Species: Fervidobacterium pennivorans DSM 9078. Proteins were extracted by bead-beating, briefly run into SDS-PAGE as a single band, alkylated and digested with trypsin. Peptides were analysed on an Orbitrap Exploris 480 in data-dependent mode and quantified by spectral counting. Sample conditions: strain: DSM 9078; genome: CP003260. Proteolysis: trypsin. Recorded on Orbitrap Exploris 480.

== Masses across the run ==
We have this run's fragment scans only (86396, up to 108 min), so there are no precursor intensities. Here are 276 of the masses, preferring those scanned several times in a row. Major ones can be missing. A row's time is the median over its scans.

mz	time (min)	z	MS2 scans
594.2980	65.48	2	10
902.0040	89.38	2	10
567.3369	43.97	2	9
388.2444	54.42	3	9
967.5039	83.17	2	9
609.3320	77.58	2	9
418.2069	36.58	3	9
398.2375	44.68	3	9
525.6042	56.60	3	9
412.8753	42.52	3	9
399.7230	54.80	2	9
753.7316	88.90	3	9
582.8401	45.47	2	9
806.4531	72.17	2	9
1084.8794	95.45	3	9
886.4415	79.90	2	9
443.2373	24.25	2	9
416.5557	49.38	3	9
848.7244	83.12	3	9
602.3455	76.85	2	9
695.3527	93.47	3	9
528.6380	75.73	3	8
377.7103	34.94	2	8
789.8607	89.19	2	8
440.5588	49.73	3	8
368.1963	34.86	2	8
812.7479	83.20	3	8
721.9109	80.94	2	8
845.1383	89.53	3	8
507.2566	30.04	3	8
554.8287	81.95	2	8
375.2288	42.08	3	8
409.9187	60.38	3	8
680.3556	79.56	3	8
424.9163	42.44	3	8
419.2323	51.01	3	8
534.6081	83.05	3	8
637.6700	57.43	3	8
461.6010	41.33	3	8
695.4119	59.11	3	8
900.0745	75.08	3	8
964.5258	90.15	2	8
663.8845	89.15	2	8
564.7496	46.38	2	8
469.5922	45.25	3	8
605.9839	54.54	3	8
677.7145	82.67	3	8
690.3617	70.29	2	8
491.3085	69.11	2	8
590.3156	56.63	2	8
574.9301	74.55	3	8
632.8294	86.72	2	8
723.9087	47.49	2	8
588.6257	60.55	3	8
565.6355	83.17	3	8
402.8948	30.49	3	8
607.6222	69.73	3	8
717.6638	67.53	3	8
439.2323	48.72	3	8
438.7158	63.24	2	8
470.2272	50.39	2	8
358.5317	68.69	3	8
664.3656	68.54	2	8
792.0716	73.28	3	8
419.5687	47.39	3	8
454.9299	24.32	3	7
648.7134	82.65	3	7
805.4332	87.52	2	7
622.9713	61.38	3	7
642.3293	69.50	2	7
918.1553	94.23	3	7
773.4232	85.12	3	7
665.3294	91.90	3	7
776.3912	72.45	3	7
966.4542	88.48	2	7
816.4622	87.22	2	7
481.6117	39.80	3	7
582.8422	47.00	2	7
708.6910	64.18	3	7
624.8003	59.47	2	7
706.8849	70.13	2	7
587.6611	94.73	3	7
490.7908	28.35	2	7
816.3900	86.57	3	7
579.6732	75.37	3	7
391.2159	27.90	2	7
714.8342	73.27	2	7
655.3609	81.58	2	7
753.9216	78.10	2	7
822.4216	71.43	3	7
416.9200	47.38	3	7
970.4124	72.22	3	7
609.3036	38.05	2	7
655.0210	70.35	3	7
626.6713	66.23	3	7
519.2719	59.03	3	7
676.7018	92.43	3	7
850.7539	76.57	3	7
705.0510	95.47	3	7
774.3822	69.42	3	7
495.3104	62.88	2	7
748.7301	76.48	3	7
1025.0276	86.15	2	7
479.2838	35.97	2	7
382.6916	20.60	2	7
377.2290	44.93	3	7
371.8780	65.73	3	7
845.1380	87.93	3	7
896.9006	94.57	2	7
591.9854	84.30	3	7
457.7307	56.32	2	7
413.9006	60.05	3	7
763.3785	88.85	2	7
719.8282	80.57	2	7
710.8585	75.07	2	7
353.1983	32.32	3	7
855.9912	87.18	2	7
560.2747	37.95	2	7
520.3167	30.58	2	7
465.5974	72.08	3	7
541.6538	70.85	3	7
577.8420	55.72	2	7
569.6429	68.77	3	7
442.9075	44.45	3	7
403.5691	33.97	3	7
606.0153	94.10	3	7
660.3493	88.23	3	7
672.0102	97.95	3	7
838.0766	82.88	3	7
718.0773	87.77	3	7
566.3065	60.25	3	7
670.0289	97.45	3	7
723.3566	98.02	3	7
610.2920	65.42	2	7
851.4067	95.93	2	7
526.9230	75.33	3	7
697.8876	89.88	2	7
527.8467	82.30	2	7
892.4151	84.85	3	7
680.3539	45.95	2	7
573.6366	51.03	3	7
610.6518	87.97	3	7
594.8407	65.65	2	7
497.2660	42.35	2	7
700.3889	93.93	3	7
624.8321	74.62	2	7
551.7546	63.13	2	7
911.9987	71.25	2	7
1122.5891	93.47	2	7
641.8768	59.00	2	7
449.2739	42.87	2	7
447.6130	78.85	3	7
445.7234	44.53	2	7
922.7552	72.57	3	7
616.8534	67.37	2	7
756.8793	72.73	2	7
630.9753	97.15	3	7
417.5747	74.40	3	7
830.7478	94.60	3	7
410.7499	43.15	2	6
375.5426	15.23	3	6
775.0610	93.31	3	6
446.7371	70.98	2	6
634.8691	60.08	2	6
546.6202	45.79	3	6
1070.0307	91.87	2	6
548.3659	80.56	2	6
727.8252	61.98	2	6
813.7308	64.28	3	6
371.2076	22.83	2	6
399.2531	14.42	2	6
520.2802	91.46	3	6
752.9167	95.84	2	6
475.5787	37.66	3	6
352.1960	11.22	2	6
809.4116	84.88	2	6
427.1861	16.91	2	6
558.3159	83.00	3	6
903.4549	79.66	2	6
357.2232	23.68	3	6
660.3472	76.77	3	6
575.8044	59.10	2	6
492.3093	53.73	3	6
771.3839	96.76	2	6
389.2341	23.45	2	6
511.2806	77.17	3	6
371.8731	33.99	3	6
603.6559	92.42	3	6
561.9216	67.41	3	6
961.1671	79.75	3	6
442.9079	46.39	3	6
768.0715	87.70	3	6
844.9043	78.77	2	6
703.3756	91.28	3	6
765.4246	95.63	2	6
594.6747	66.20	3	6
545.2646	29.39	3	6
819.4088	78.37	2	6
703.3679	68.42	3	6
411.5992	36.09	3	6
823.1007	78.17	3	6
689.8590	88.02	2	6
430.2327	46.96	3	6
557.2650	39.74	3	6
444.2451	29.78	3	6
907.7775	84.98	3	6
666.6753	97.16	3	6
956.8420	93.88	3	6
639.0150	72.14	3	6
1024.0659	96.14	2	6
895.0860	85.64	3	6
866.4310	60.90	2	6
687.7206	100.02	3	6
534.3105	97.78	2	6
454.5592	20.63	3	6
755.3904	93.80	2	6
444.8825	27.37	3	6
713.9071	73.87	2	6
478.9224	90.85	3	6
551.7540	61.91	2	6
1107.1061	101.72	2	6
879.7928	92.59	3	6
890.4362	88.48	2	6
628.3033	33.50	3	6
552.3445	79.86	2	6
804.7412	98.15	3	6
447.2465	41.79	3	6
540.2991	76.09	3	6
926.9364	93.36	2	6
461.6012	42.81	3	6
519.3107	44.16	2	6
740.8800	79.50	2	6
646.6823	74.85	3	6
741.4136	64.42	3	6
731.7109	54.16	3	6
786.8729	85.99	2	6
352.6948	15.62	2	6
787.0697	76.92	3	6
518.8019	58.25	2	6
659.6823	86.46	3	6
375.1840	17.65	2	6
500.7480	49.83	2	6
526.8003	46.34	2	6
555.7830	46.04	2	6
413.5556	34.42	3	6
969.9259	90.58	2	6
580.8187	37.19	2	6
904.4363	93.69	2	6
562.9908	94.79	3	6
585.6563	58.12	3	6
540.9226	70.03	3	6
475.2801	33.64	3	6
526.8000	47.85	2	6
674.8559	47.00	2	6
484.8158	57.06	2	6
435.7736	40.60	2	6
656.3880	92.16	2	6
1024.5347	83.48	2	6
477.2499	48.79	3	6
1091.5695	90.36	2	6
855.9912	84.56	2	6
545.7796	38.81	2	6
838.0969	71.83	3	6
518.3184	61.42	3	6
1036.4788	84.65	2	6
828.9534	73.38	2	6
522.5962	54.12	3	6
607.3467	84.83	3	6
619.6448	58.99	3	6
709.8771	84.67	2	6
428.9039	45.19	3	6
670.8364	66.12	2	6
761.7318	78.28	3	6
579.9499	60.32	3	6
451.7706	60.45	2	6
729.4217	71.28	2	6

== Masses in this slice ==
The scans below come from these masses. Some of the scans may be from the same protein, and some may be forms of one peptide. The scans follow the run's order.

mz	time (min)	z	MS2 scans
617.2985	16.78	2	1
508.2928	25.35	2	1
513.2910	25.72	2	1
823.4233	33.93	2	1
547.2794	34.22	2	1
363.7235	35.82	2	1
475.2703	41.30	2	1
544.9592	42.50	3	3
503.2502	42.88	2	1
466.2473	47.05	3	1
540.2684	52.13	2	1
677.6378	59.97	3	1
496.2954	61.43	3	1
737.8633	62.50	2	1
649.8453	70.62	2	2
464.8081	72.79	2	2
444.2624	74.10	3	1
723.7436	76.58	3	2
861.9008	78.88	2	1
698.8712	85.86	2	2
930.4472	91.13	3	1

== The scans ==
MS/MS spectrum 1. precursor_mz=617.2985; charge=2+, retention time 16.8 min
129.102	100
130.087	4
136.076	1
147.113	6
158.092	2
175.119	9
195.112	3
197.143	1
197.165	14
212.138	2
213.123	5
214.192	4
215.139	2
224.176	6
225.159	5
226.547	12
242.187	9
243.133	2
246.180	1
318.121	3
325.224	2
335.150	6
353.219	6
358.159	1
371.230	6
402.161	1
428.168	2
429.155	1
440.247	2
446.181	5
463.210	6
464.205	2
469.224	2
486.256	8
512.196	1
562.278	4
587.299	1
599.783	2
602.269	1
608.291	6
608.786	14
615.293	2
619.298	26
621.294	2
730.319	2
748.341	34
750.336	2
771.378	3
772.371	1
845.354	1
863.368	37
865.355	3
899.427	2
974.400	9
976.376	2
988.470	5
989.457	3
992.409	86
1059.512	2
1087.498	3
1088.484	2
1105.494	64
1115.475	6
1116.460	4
Annotated peaks: {"175.12": "y1", "335.15": "y2", "463.21": "y3", "562.28": "y4", "619.30": "y5", "748.34": "y6", "863.37": "y7", "992.41": "y8", "1105.49": "y9", "242.19": "b2", "371.23": "b3", "486.26": "b4", "615.29": "b5", "158.09": "y1-NH3", "318.12": "y2-NH3", "446.18": "y3-NH3", "602.27": "y5-NH3", "845.35": "y7-H2O", "974.40": "y8-H2O", "224.18": "b2-H2O", "225.16": "b2-NH3", "353.22": "b3-H2O", "469.22": "b4-NH3", "214.19": "a2", "608.29": "precursor-H2O++", "608.79": "precursor-NH3++", "215.14": "internal LE-CO", "243.13": "internal LE", "358.16": "internal LED"}
Top hit: KLEDEGVQC[Carbamidomethyl]R [99%]
Protein: PLP-dependent enzyme possibly involved in cell wall biogenesis (Ferpe_0240, H9UA46)

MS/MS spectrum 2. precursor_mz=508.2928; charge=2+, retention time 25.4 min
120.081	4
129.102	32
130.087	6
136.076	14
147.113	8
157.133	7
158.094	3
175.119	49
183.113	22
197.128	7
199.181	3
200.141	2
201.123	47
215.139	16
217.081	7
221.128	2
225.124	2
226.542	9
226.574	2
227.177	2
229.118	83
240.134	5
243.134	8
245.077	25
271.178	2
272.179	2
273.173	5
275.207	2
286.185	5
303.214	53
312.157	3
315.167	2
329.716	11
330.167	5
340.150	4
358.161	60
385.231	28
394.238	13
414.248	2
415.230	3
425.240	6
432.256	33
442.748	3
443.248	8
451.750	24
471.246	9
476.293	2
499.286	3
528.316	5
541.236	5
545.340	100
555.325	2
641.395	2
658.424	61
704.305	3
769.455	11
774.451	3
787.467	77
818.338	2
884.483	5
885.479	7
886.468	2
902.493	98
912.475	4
Annotated peaks: {"175.12": "y1", "303.21": "y2", "432.26": "y3", "545.34": "y4", "273.17": "y4++", "658.42": "y5", "329.72": "y5++", "787.47": "y6", "394.24": "y6++", "902.49": "y7", "451.75": "y7++", "229.12": "b2", "358.16": "b3", "471.25": "b4", "158.09": "y1-NH3", "286.19": "y2-NH3", "414.25": "y3-H2O", "415.23": "y3-NH3", "528.32": "y4-NH3", "641.40": "y5-NH3", "769.46": "y6-H2O", "385.23": "y6-H2O++", "884.48": "y7-H2O", "442.75": "y7-H2O++", "340.15": "b3-H2O", "201.12": "a2", "330.17": "a3", "443.25": "a4", "499.29": "precursor-H2O++", "199.18": "internal II-CO", "215.14": "internal EI-CO", "217.08": "internal DE-CO", "225.12": "internal EI-H2O", "227.18": "internal II", "243.13": "internal EI", "245.08": "internal DE"}
Top hit: LDEIIEKR [99%]
Protein: PLP-dependent enzyme possibly involved in cell wall biogenesis (Ferpe_0240, H9UA46)

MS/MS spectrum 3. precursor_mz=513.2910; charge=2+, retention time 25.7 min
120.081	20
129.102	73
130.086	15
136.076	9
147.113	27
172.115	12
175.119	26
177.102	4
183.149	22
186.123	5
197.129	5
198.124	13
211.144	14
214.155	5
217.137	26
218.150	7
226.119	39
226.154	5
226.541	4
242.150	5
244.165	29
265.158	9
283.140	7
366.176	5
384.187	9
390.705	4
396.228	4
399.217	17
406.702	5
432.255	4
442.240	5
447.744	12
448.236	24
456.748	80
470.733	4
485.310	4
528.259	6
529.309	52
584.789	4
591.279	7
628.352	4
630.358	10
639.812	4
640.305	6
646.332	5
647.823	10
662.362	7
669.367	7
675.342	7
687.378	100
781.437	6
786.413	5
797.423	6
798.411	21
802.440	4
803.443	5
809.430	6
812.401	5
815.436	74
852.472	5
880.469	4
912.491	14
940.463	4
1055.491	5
Annotated peaks: {"175.12": "y1", "432.26": "y4", "529.31": "y5", "265.16": "y5++", "630.36": "y6", "687.38": "y7", "815.44": "y8", "912.49": "y9", "456.75": "y9++", "211.14": "b2", "396.23": "b4", "669.37": "y7-H2O", "797.42": "y8-H2O", "798.41": "y8-NH3", "399.22": "y8-H2O++", "447.74": "y9-H2O++", "448.24": "y9-NH3++", "183.15": "a2", "198.12": "internal PQ-CO", "226.12": "internal PQ", "283.14": "internal PQG", "384.19": "internal PQGT"}
Top hit: LPQGTPSAVR [99%]
Protein: PLP-dependent enzyme possibly involved in cell wall biogenesis (Ferpe_0240, H9UA46)

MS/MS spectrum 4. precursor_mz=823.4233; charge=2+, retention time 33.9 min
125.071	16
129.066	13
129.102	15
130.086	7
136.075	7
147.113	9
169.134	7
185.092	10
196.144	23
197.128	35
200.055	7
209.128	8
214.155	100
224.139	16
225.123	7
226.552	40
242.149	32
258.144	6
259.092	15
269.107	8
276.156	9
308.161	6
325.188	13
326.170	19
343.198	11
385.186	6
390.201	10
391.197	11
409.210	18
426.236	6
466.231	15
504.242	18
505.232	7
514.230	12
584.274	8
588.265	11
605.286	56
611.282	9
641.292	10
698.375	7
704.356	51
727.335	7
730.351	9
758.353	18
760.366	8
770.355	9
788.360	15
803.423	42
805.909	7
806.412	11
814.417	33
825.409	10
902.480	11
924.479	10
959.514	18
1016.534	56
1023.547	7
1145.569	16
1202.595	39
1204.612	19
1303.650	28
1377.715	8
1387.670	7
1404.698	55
Annotated peaks: {"147.11": "y1", "276.16": "y2", "390.20": "y3", "504.24": "y4", "605.29": "y5", "704.36": "y6", "803.42": "y7", "902.48": "y8", "959.51": "y9", "1016.53": "y10", "1145.57": "y11", "1202.60": "y12", "1303.65": "y13", "1404.70": "y14", "242.15": "b2", "343.20": "b3", "129.10": "y1-H2O", "130.09": "y1-NH3", "258.14": "y2-H2O", "588.27": "y5-NH3", "1387.67": "y14-NH3", "224.14": "b2-H2O", "225.12": "b2-NH3", "325.19": "b3-H2O", "326.17": "b3-NH3", "426.24": "b4-H2O", "727.34": "b8-NH3", "825.41": "b9-H2O", "924.48": "b10-H2O", "1023.55": "b11-H2O", "214.16": "a2", "814.42": "precursor-H2O++"}
Top hit: QITTGEGGVVVTNNEK [99%]
Protein: PLP-dependent enzyme possibly involved in cell wall biogenesis (Ferpe_0240, H9UA46)

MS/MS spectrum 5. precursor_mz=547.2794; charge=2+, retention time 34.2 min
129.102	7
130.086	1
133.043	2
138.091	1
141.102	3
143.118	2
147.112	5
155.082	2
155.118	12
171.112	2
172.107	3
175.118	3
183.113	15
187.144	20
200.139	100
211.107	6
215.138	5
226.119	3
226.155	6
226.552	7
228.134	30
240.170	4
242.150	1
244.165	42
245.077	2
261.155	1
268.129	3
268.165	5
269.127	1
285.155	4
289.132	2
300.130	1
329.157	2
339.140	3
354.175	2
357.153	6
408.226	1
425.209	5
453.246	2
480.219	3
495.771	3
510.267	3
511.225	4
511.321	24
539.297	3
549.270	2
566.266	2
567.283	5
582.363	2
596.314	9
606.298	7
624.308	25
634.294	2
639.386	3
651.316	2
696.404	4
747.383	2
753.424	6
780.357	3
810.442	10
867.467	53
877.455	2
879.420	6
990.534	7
Annotated peaks: {"147.11": "y1", "261.16": "y2", "408.23": "y3", "651.32": "y5", "780.36": "y6", "879.42": "y7", "215.14": "b2", "129.10": "y1-H2O", "130.09": "y1-NH3", "634.29": "y5-NH3", "187.14": "a2"}
Top hit: TIVEENFNK [90%]
Protein: PLP-dependent enzyme possibly involved in cell wall biogenesis (Ferpe_0240, H9UA46)
Probably mixed in: NLGGGGGAPGIPK, 2+, precursor 547.80. Ions: b2 228.13, y2 244.17, b3 285.16, y5 511.32, y6 582.36, y7 639.39, y8 696.40, y9 753.42, y10 810.44, y11 867.47

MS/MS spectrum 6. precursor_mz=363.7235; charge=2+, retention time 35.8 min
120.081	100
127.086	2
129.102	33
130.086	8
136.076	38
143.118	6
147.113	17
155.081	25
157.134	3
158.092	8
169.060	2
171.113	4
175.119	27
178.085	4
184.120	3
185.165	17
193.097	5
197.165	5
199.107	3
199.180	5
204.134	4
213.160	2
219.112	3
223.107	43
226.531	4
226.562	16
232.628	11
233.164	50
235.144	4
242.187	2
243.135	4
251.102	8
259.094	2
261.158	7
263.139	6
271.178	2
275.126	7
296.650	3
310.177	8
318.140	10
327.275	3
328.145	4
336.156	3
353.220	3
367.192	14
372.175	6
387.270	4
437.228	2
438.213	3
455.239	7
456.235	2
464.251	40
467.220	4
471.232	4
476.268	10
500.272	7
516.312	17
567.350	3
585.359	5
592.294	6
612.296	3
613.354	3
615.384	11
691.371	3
Annotated peaks: none
Top hit: no peptide assigned

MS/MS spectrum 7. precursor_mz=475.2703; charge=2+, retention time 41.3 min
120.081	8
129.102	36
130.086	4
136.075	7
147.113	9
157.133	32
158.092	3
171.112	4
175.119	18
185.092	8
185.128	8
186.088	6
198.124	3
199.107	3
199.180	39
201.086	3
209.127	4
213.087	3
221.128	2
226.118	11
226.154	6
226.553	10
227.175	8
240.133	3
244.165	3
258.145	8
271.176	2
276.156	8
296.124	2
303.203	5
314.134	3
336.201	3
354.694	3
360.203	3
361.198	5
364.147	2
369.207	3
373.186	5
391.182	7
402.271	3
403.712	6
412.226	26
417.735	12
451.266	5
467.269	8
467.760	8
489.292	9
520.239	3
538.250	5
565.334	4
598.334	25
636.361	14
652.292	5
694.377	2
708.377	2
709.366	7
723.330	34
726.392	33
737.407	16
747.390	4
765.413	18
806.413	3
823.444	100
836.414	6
Annotated peaks: {"147.11": "y1", "303.20": "y3", "402.27": "y4", "565.33": "y5", "694.38": "y6", "765.41": "y7", "185.13": "b2", "129.10": "y1-H2O", "130.09": "y1-NH3", "157.13": "a2", "136.08": "immonium Y"}
Top hit: AIAEYVGVK [90%]
Protein: PLP-dependent enzyme possibly involved in cell wall biogenesis (Ferpe_0240, H9UA46)
Probably mixed in: DPTFKWR, 2+, precursor 475.25. Ions: y1 175.12, b2 213.09, b3 314.13, y2 361.20, y3 489.29, y4 636.36, y5 737.41

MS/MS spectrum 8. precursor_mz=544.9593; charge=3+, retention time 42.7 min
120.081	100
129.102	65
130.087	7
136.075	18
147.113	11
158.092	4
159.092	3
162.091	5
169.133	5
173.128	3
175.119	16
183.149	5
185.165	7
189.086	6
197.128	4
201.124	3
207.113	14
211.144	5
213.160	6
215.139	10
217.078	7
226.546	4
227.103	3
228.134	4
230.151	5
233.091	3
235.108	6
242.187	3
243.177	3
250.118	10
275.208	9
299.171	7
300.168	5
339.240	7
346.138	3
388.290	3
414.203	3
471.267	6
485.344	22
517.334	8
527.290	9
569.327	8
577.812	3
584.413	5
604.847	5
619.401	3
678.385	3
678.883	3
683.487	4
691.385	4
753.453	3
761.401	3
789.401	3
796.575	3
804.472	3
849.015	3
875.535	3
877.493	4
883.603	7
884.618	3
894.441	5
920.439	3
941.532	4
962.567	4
Annotated peaks: {"175.12": "y1", "691.39": "y5", "804.47": "y6", "941.53": "y7", "471.27": "y7++", "569.33": "y9++", "604.85": "y10++", "678.39": "y11++", "158.09": "y1-NH3", "250.12": "a2", "120.08": "immonium F", "136.08": "immonium Y", "678.88": "y11++ isotope"}
Top hit: NYFAPVHLQKPYR [99%]
Protein: PLP-dependent enzyme possibly involved in cell wall biogenesis (Ferpe_0240, H9UA46)

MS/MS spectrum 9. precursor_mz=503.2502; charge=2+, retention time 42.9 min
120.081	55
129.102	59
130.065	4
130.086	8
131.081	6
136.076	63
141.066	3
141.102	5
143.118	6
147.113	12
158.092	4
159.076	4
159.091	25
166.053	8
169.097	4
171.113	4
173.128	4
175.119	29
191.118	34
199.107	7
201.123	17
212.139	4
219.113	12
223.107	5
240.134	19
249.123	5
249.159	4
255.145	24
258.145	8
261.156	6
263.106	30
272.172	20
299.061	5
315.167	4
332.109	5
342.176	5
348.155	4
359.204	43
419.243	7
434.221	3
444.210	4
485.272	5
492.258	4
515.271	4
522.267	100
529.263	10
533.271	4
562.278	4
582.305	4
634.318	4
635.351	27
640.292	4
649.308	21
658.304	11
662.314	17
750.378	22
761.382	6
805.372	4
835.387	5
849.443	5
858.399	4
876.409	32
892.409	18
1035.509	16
Annotated peaks: {"175.12": "y1", "434.22": "y3", "562.28": "y4", "649.31": "y5", "835.39": "y6", "892.41": "y7", "171.11": "b2", "158.09": "y1-NH3", "143.12": "a2", "159.09": "immonium W"}
Top hit: LGWSQMQR [90%]
Protein: PLP-dependent enzyme possibly involved in cell wall biogenesis (Ferpe_0240, H9UA46)

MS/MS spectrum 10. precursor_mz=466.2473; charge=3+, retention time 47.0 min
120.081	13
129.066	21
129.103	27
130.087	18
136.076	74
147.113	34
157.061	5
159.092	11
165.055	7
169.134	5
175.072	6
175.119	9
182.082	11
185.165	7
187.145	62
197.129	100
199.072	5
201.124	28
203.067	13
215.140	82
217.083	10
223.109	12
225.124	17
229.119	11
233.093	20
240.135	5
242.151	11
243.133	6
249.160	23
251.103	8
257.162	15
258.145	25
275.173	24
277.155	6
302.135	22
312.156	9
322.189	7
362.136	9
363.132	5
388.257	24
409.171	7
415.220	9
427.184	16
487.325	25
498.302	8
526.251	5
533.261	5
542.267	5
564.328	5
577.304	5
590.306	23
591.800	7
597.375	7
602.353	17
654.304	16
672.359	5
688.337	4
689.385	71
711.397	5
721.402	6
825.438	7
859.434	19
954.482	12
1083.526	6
Against scan 5, the neutral mass is about 303.18 Da heavier. Recurring here: that scan's b2. Shifted by that mass: scan 5's y2 to 564.33 (y4 here), y3 to 711.40 (y5 here), y5 to 954.48 (y7 here), y6 to 1083.53 (y8 here).
Annotated peaks: {"175.12": "y1", "322.19": "y2", "564.33": "y4", "711.40": "y5", "825.44": "y6", "954.48": "y7", "1083.53": "y8", "542.27": "y8++", "591.80": "y9++", "215.14": "b2", "533.26": "y8-H2O++", "197.13": "b2-H2O", "187.15": "a2", "120.08": "immonium F"}
Top hit: TIVEENFNKFR [99%]
Protein: PLP-dependent enzyme possibly involved in cell wall biogenesis (Ferpe_0240, H9UA46)

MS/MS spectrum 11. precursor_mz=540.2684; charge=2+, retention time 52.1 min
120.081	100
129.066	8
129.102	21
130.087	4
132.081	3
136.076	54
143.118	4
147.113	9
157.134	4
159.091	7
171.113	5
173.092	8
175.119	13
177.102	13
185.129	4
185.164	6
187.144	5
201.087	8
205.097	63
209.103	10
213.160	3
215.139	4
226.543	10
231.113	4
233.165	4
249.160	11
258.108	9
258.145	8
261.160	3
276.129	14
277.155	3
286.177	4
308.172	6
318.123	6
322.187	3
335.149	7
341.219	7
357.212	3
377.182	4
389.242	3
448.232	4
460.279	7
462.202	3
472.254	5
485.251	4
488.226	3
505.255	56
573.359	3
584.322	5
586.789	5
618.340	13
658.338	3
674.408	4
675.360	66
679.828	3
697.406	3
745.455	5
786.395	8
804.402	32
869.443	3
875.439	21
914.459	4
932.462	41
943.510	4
Annotated peaks: none
Top hit: unassigned

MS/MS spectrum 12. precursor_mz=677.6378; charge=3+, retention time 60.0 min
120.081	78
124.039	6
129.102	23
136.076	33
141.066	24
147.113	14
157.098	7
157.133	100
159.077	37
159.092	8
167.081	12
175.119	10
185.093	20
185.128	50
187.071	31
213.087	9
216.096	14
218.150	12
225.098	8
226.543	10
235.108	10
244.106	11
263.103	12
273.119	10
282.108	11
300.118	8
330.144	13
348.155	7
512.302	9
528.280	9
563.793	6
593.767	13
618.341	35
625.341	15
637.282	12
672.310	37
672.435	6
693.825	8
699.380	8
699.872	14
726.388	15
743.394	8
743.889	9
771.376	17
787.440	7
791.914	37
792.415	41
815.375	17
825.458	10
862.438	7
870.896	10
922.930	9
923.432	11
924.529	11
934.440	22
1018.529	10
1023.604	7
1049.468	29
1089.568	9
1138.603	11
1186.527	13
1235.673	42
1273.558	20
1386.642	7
Annotated peaks: {"175.12": "y1", "672.31": "y5", "771.38": "y6", "934.44": "y7", "1049.47": "y8", "1186.53": "y9", "593.77": "y9++", "1273.56": "y10", "637.28": "y10++", "1386.64": "y11", "693.83": "y11++", "815.38": "y13++", "187.07": "b2", "870.90": "y14-NH3++", "159.08": "a2", "273.12": "internal SQG", "136.08": "immonium Y", "159.09": "immonium W"}
Top hit: GESQGWLSHDYVGYNYR [99%]
Protein: PLP-dependent enzyme possibly involved in cell wall biogenesis (Ferpe_0240, H9UA46)

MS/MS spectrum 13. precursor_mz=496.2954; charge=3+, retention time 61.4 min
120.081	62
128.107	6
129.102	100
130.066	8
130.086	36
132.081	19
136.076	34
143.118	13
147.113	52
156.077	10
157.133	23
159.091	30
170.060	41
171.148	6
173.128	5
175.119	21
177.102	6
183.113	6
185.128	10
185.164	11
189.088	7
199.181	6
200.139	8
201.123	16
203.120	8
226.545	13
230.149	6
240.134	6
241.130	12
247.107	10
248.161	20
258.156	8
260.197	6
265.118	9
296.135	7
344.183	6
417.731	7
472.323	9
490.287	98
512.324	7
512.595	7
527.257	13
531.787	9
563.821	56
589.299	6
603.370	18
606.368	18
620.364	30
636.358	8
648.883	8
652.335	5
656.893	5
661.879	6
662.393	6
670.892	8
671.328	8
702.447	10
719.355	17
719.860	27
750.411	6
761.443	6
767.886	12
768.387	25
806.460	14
Annotated peaks: {"147.11": "y1", "248.16": "y2", "490.29": "b8++", "563.82": "b9++", "620.36": "b10++", "670.89": "b11++", "129.10": "y1-H2O", "130.09": "y1-NH3", "230.15": "y2-H2O", "120.08": "b2-NH3++", "661.88": "b11-H2O++"}
Top hit: RVRPLIEDFLTK [70%]
Protein: Permease (Ferpe_1904, H9UEL0), if the peptide is right

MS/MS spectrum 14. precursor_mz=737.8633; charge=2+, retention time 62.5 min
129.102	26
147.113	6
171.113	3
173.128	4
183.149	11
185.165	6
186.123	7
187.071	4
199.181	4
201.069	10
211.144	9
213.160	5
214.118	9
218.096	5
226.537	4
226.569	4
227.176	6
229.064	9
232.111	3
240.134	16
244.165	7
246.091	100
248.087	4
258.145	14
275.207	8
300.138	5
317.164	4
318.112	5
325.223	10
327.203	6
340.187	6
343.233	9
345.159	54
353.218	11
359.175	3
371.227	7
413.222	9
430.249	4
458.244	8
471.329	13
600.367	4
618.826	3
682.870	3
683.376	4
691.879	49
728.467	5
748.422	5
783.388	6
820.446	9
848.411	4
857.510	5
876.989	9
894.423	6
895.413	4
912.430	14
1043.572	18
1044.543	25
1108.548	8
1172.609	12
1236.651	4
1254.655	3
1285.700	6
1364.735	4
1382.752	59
Annotated peaks: none
Top hit: unknown
Part of the spectrum fits: MNVILGSIPLEGEEKEPVKK, 3+, precursor 737.41. Ions: y1 147.11, b2 246.09, y2 275.21, b3 345.16, b4 458.24, y4 471.33, y6 728.47, y7 857.51, y9 1043.57, y10 1172.61, y11 1285.70, y12 1382.75

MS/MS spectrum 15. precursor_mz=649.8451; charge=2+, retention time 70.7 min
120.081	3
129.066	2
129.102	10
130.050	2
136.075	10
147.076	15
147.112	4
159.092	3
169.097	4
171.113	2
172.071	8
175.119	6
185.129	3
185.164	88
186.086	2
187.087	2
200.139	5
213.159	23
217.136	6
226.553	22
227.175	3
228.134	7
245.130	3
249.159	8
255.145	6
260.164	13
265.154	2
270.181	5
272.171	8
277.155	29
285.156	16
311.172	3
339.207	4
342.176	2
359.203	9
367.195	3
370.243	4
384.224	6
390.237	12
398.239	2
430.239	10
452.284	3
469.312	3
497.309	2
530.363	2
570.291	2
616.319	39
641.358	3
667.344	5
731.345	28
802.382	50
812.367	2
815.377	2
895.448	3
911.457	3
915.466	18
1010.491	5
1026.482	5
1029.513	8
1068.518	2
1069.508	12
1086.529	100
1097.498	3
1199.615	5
Annotated peaks: {"175.12": "y1", "272.17": "y2", "359.20": "y3", "430.24": "y4", "616.32": "y5", "731.35": "y6", "802.38": "y7", "915.47": "y8", "1029.51": "y9", "1086.53": "y10", "1199.62": "y11", "213.16": "b2", "270.18": "b3", "384.22": "b4", "497.31": "b5", "255.15": "y2-NH3", "342.18": "y3-NH3", "1068.52": "y10-H2O", "1069.51": "y10-NH3", "367.20": "b4-NH3", "1010.49": "b10-NH3", "185.16": "a2", "469.31": "a5", "171.11": "internal IG", "172.07": "internal GN", "185.13": "internal LA", "200.14": "internal NL-CO", "228.13": "internal NL", "285.16": "internal IGN", "398.24": "internal IGNL", "159.09": "immonium W"}
Top hit: VIGNLADWASPR [99%]
Protein: Permease (Ferpe_1904, H9UEL0)

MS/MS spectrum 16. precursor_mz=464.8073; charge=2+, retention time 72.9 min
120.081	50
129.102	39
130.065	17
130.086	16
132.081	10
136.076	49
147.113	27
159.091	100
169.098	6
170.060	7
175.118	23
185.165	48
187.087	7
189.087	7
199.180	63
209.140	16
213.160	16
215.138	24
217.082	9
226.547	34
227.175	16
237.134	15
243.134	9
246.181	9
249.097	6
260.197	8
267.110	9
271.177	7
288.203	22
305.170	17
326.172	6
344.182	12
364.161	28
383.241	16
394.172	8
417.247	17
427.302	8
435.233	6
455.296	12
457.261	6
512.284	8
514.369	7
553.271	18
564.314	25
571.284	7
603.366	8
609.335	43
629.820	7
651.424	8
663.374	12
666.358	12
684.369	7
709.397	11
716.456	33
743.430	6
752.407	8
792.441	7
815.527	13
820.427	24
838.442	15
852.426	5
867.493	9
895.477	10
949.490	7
Annotated peaks: {"147.11": "y1", "260.20": "y2", "603.37": "y5", "716.46": "y6", "815.53": "y7", "213.16": "b2", "129.10": "y1-H2O", "130.09": "y1-NH3", "185.17": "a2"}
Top hit: IVLETLLK [98%]
Protein: PLP-dependent enzyme possibly involved in cell wall biogenesis (Ferpe_0240, H9UA46)

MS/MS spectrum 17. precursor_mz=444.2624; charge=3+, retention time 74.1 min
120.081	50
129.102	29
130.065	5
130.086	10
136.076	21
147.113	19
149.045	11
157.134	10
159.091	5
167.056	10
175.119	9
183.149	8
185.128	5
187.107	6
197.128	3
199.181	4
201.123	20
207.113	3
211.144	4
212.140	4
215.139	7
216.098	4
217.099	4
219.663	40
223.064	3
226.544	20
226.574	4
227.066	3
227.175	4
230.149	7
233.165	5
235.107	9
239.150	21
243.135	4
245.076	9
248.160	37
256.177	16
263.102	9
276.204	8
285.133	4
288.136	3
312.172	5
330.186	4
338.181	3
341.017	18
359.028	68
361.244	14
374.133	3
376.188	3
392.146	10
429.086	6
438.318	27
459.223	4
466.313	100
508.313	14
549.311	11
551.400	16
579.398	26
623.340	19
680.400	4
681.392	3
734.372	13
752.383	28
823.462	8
Annotated peaks: {"147.11": "y1", "248.16": "y2", "361.24": "y3", "508.31": "y4", "623.34": "y5", "312.17": "y5++", "752.38": "y6", "256.18": "b2", "466.31": "b4", "579.40": "b5", "823.46": "b7", "129.10": "y1-H2O", "130.09": "y1-NH3", "230.15": "y2-H2O", "734.37": "y6-H2O", "239.15": "b2-NH3", "120.08": "b2-NH3++", "438.32": "a4", "551.40": "a5", "183.15": "internal PL-CO", "197.13": "internal LT-H2O", "199.18": "internal LI-CO", "211.14": "internal PL", "215.14": "internal LT", "227.07": "internal ED-H2O", "227.18": "internal LI", "235.11": "internal DF-CO", "243.14": "internal IE", "245.08": "internal ED", "263.10": "internal DF", "374.13": "internal EDF-H2O", "376.19": "internal DFL", "392.15": "internal EDF"}
Top hit: VRPLIEDFLTK [99%]
Protein: Permease (Ferpe_1904, H9UEL0)

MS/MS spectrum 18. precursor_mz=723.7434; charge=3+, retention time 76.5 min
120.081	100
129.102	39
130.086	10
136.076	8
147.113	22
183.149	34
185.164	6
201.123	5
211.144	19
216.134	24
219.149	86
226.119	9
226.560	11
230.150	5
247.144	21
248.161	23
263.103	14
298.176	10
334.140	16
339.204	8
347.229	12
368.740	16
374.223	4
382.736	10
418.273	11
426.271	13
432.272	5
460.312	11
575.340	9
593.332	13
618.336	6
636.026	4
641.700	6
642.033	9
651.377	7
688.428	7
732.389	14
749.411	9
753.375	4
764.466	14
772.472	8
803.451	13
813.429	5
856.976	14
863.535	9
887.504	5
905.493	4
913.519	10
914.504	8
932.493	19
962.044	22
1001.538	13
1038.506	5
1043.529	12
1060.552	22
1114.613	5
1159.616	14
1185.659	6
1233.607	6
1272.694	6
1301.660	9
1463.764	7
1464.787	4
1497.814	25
Annotated peaks: {"147.11": "y1", "248.16": "y2", "347.23": "y3", "460.31": "y4", "575.34": "y5", "688.43": "y6", "803.45": "y7", "932.49": "y8", "1060.55": "y9", "1159.62": "y10", "1272.69": "y11", "1497.81": "y13", "749.41": "y13++", "856.98": "y15++", "913.52": "y16++", "962.04": "y17++", "641.70": "y17+++", "247.14": "b2", "129.10": "y1-H2O", "130.09": "y1-NH3", "230.15": "y2-H2O", "1043.53": "y9-NH3", "219.15": "a2", "183.15": "internal PL-CO", "201.12": "internal LS", "211.14": "internal PL", "216.13": "internal SK", "226.12": "internal PQ", "298.18": "internal PLS", "339.20": "internal PQI", "426.27": "internal PLSK", "120.08": "immonium F", "642.03": "y17+++ isotope"}
Top hit: FVPLSKPQIVQEDIDIVTK [99%]
Protein: PLP-dependent enzyme possibly involved in cell wall biogenesis (Ferpe_0240, H9UA46)

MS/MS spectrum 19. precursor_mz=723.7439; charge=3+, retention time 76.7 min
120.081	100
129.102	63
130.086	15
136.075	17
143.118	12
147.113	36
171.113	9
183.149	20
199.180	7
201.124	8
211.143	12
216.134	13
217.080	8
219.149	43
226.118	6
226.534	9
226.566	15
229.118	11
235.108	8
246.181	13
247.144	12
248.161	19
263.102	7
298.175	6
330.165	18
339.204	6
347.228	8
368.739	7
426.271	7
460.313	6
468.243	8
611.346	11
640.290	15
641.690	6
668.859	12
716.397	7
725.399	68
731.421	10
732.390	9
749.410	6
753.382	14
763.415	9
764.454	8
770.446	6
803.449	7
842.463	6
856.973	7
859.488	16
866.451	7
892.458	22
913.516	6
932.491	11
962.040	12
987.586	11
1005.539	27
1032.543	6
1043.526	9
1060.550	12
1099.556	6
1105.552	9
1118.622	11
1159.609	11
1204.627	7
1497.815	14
The same precursor as scan 18 and at about the same time. The peaks in common include that scan's y8, y9, y10, y13, y13++, y15++, y16++ and y17++.
Annotated peaks: {"147.11": "y1", "248.16": "y2", "347.23": "y3", "460.31": "y4", "803.45": "y7", "932.49": "y8", "1060.55": "y9", "1159.61": "y10", "1497.82": "y13", "749.41": "y13++", "856.97": "y15++", "913.52": "y16++", "962.04": "y17++", "247.14": "b2", "129.10": "y1-H2O", "130.09": "y1-NH3", "1043.53": "y9-NH3", "732.39": "b13-H2O++", "219.15": "a2", "298.18": "internal PLS", "339.20": "internal PQI", "426.27": "internal PLSK", "120.08": "immonium F"}
Top hit: FVPLSKPQIVQEDIDIVTK [99%]
Protein: PLP-dependent enzyme possibly involved in cell wall biogenesis (Ferpe_0240, H9UA46)

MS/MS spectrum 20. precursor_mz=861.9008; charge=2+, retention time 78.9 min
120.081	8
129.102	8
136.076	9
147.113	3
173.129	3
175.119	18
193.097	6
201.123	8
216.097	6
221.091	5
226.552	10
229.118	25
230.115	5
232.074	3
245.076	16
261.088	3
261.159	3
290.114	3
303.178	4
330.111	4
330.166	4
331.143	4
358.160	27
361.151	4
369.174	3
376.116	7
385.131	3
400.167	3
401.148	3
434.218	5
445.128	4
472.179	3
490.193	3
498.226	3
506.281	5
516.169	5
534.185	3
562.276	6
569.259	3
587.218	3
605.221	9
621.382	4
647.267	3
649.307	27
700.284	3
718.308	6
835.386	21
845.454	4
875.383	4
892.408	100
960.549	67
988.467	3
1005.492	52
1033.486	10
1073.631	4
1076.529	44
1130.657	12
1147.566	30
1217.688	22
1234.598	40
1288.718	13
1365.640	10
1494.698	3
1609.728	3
Relative to scan 9, the neutral mass is about 717.30 Da heavier. Shared peaks include scan 9's y1, y3, y4, y5, y6 and y7.
Annotated peaks: {"175.12": "y1", "303.18": "y2", "434.22": "y3", "562.28": "y4", "649.31": "y5", "835.39": "y6", "892.41": "y7", "1005.49": "y8", "1076.53": "y9", "1147.57": "y10", "1234.60": "y11", "1365.64": "y12", "229.12": "b2", "358.16": "b3", "647.27": "b6", "718.31": "b7", "875.38": "y7-NH3", "988.47": "y8-NH3", "201.12": "a2", "330.17": "a3", "216.10": "internal SQ", "230.12": "internal SAA", "245.08": "internal DE", "261.09": "internal EM", "290.11": "internal MSA", "361.15": "internal MSAA", "376.12": "internal DEM"}
Top hit: IDEMSAALGWSQMQR [99%]
Protein: PLP-dependent enzyme possibly involved in cell wall biogenesis (Ferpe_0240, H9UA46)

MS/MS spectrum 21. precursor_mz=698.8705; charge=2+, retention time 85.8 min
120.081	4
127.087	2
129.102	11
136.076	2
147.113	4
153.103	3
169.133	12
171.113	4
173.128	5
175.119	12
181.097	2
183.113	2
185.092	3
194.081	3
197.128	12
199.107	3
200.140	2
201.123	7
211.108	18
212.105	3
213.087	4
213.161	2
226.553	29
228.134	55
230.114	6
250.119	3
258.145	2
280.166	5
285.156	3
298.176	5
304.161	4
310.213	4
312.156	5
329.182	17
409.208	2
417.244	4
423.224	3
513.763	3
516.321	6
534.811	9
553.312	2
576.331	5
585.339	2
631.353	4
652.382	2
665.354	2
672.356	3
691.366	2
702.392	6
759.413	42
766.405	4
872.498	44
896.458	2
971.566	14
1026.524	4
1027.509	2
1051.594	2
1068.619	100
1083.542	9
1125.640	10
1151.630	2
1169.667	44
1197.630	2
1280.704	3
Annotated peaks: {"147.11": "y1", "423.22": "y3", "665.35": "y5", "766.41": "y6", "1026.52": "y8", "513.76": "y8++", "1083.54": "y9", "201.12": "b2", "631.35": "b6", "129.10": "y1-H2O", "258.15": "y2-H2O", "183.11": "b2-H2O", "173.13": "a2", "120.08": "immonium F", "136.08": "immonium Y"}
Top hit: LSIGPYTELFEK [90%]
Protein: PLP-dependent enzyme possibly involved in cell wall biogenesis (Ferpe_0240, H9UA46)
Probably mixed in: VQTPVLGWVIER, 2+, precursor 698.90. Ions: y1 175.12, b2 228.13, y2 304.16, b3 329.18, y5 702.39, y7 872.50, y8 971.57, y9 1068.62, y10 1169.67

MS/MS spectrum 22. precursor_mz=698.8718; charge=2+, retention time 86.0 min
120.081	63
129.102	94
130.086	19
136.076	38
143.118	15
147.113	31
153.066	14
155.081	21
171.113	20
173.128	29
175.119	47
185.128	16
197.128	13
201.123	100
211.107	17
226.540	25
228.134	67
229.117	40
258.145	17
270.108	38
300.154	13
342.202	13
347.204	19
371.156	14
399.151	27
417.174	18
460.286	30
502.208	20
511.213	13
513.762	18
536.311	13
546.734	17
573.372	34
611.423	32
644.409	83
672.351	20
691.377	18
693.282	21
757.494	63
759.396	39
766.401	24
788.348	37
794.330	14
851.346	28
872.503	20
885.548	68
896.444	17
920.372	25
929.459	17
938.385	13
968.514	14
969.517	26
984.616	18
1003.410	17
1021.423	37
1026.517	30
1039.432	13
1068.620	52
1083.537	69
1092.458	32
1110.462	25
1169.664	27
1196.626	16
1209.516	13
Same precursor as scan 21 and at about the same time. Shared peaks include scan 21's b2, y1, y6, y8, y8++ and y9.
Annotated peaks: {"147.11": "y1", "536.31": "y4", "766.40": "y6", "929.46": "y7", "1026.52": "y8", "513.76": "y8++", "1083.54": "y9", "1196.63": "y10", "201.12": "b2", "129.10": "y1-H2O", "130.09": "y1-NH3", "258.15": "y2-H2O", "173.13": "a2", "120.08": "immonium F", "136.08": "immonium Y"}
Top hit: LSIGPYTELFEK [99%]
Protein: PLP-dependent enzyme possibly involved in cell wall biogenesis (Ferpe_0240, H9UA46)

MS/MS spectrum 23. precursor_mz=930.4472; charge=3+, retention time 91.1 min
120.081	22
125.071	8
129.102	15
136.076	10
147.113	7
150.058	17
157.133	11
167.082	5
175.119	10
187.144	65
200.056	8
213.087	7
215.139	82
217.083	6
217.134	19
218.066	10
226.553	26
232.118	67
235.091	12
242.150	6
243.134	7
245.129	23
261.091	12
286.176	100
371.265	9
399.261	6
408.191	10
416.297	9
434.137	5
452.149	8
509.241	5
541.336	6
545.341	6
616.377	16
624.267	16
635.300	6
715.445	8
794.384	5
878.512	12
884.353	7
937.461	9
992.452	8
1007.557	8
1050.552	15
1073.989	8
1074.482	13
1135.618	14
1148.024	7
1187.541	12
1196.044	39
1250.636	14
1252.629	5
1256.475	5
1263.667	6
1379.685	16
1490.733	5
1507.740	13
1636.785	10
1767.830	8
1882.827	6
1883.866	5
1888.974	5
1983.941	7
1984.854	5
Annotated peaks: {"175.12": "y1", "416.30": "y3", "545.34": "y4", "616.38": "y5", "715.45": "y6", "878.51": "y7", "1007.56": "y8", "1135.62": "y9", "1250.64": "y10", "1379.69": "y11", "1507.74": "y12", "1636.79": "y13", "1767.83": "y14", "992.45": "y16++", "1073.99": "y17++", "1196.04": "y19++", "215.14": "b2", "286.18": "b3", "399.26": "b4", "1187.54": "y19-NH3++", "187.14": "a2", "371.27": "a4", "217.08": "internal TD", "217.13": "internal PF-CO", "245.13": "internal PF", "261.09": "internal ME", "408.19": "internal PFY", "509.24": "internal PFYT", "624.27": "internal PFYTD", "120.08": "immonium F", "136.08": "immonium Y", "1074.48": "y17++ isotope"}
Top hit: TIAIPFYTDMEQEDQEYVAEKLR [99%]
Protein: PLP-dependent enzyme possibly involved in cell wall biogenesis (Ferpe_0240, H9UA46)

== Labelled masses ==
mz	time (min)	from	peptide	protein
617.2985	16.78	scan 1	KLEDEGVQC[Carbamidomethyl]R	PLP-dependent enzyme possibly involved in cell wall biogenesis (H9UA46)
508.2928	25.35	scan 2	LDEIIEKR	PLP-dependent enzyme possibly involved in cell wall biogenesis (H9UA46)
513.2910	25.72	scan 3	LPQGTPSAVR	PLP-dependent enzyme possibly involved in cell wall biogenesis (H9UA46)
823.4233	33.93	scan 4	QITTGEGGVVVTNNEK	PLP-dependent enzyme possibly involved in cell wall biogenesis (H9UA46)
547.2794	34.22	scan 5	TIVEENFNK	PLP-dependent enzyme possibly involved in cell wall biogenesis (H9UA46)
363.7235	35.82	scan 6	unknown	-
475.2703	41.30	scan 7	AIAEYVGVK	PLP-dependent enzyme possibly involved in cell wall biogenesis (H9UA46)
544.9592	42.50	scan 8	NYFAPVHLQKPYR	PLP-dependent enzyme possibly involved in cell wall biogenesis (H9UA46)
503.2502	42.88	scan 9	LGWSQMQR	PLP-dependent enzyme possibly involved in cell wall biogenesis (H9UA46)
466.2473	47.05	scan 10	TIVEENFNKFR	PLP-dependent enzyme possibly involved in cell wall biogenesis (H9UA46)
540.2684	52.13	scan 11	unknown	-
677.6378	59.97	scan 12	GESQGWLSHDYVGYNYR	PLP-dependent enzyme possibly involved in cell wall biogenesis (H9UA46)
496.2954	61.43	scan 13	RVRPLIEDFLTK (uncertain)	Permease (H9UEL0), if the peptide is right
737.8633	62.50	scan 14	unknown	-
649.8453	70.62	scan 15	VIGNLADWASPR	Permease (H9UEL0)
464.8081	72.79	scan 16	IVLETLLK	PLP-dependent enzyme possibly involved in cell wall biogenesis (H9UA46)
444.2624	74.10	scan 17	VRPLIEDFLTK	Permease (H9UEL0)
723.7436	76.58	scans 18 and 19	FVPLSKPQIVQEDIDIVTK	PLP-dependent enzyme possibly involved in cell wall biogenesis (H9UA46)
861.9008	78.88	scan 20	IDEMSAALGWSQMQR	PLP-dependent enzyme possibly involved in cell wall biogenesis (H9UA46)
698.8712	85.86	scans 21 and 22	LSIGPYTELFEK	PLP-dependent enzyme possibly involved in cell wall biogenesis (H9UA46)
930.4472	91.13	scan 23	TIAIPFYTDMEQEDQEYVAEKLR	PLP-dependent enzyme possibly involved in cell wall biogenesis (H9UA46)

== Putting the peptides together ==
- Scans 1, 2, 3, 4, 5, 7, 8, 9, 10, 12, 16, 18, 19, 20, 21, 22 and 23: 15 peptides of PLP-dependent enzyme possibly involved in cell wall biogenesis (Ferpe_0240, H9UA46). These scans cover residues 10-28, 35-55, 122-132, 195-210, 224-263, 300-309, 315-337 and 356-386 of its 386 residues.
- Scans 15 and 17: 2 peptides of Permease (Ferpe_1904, H9UEL0). These scans cover residues 117-128 and 180-190 of its 338 residues. Scan 13 may belong here too.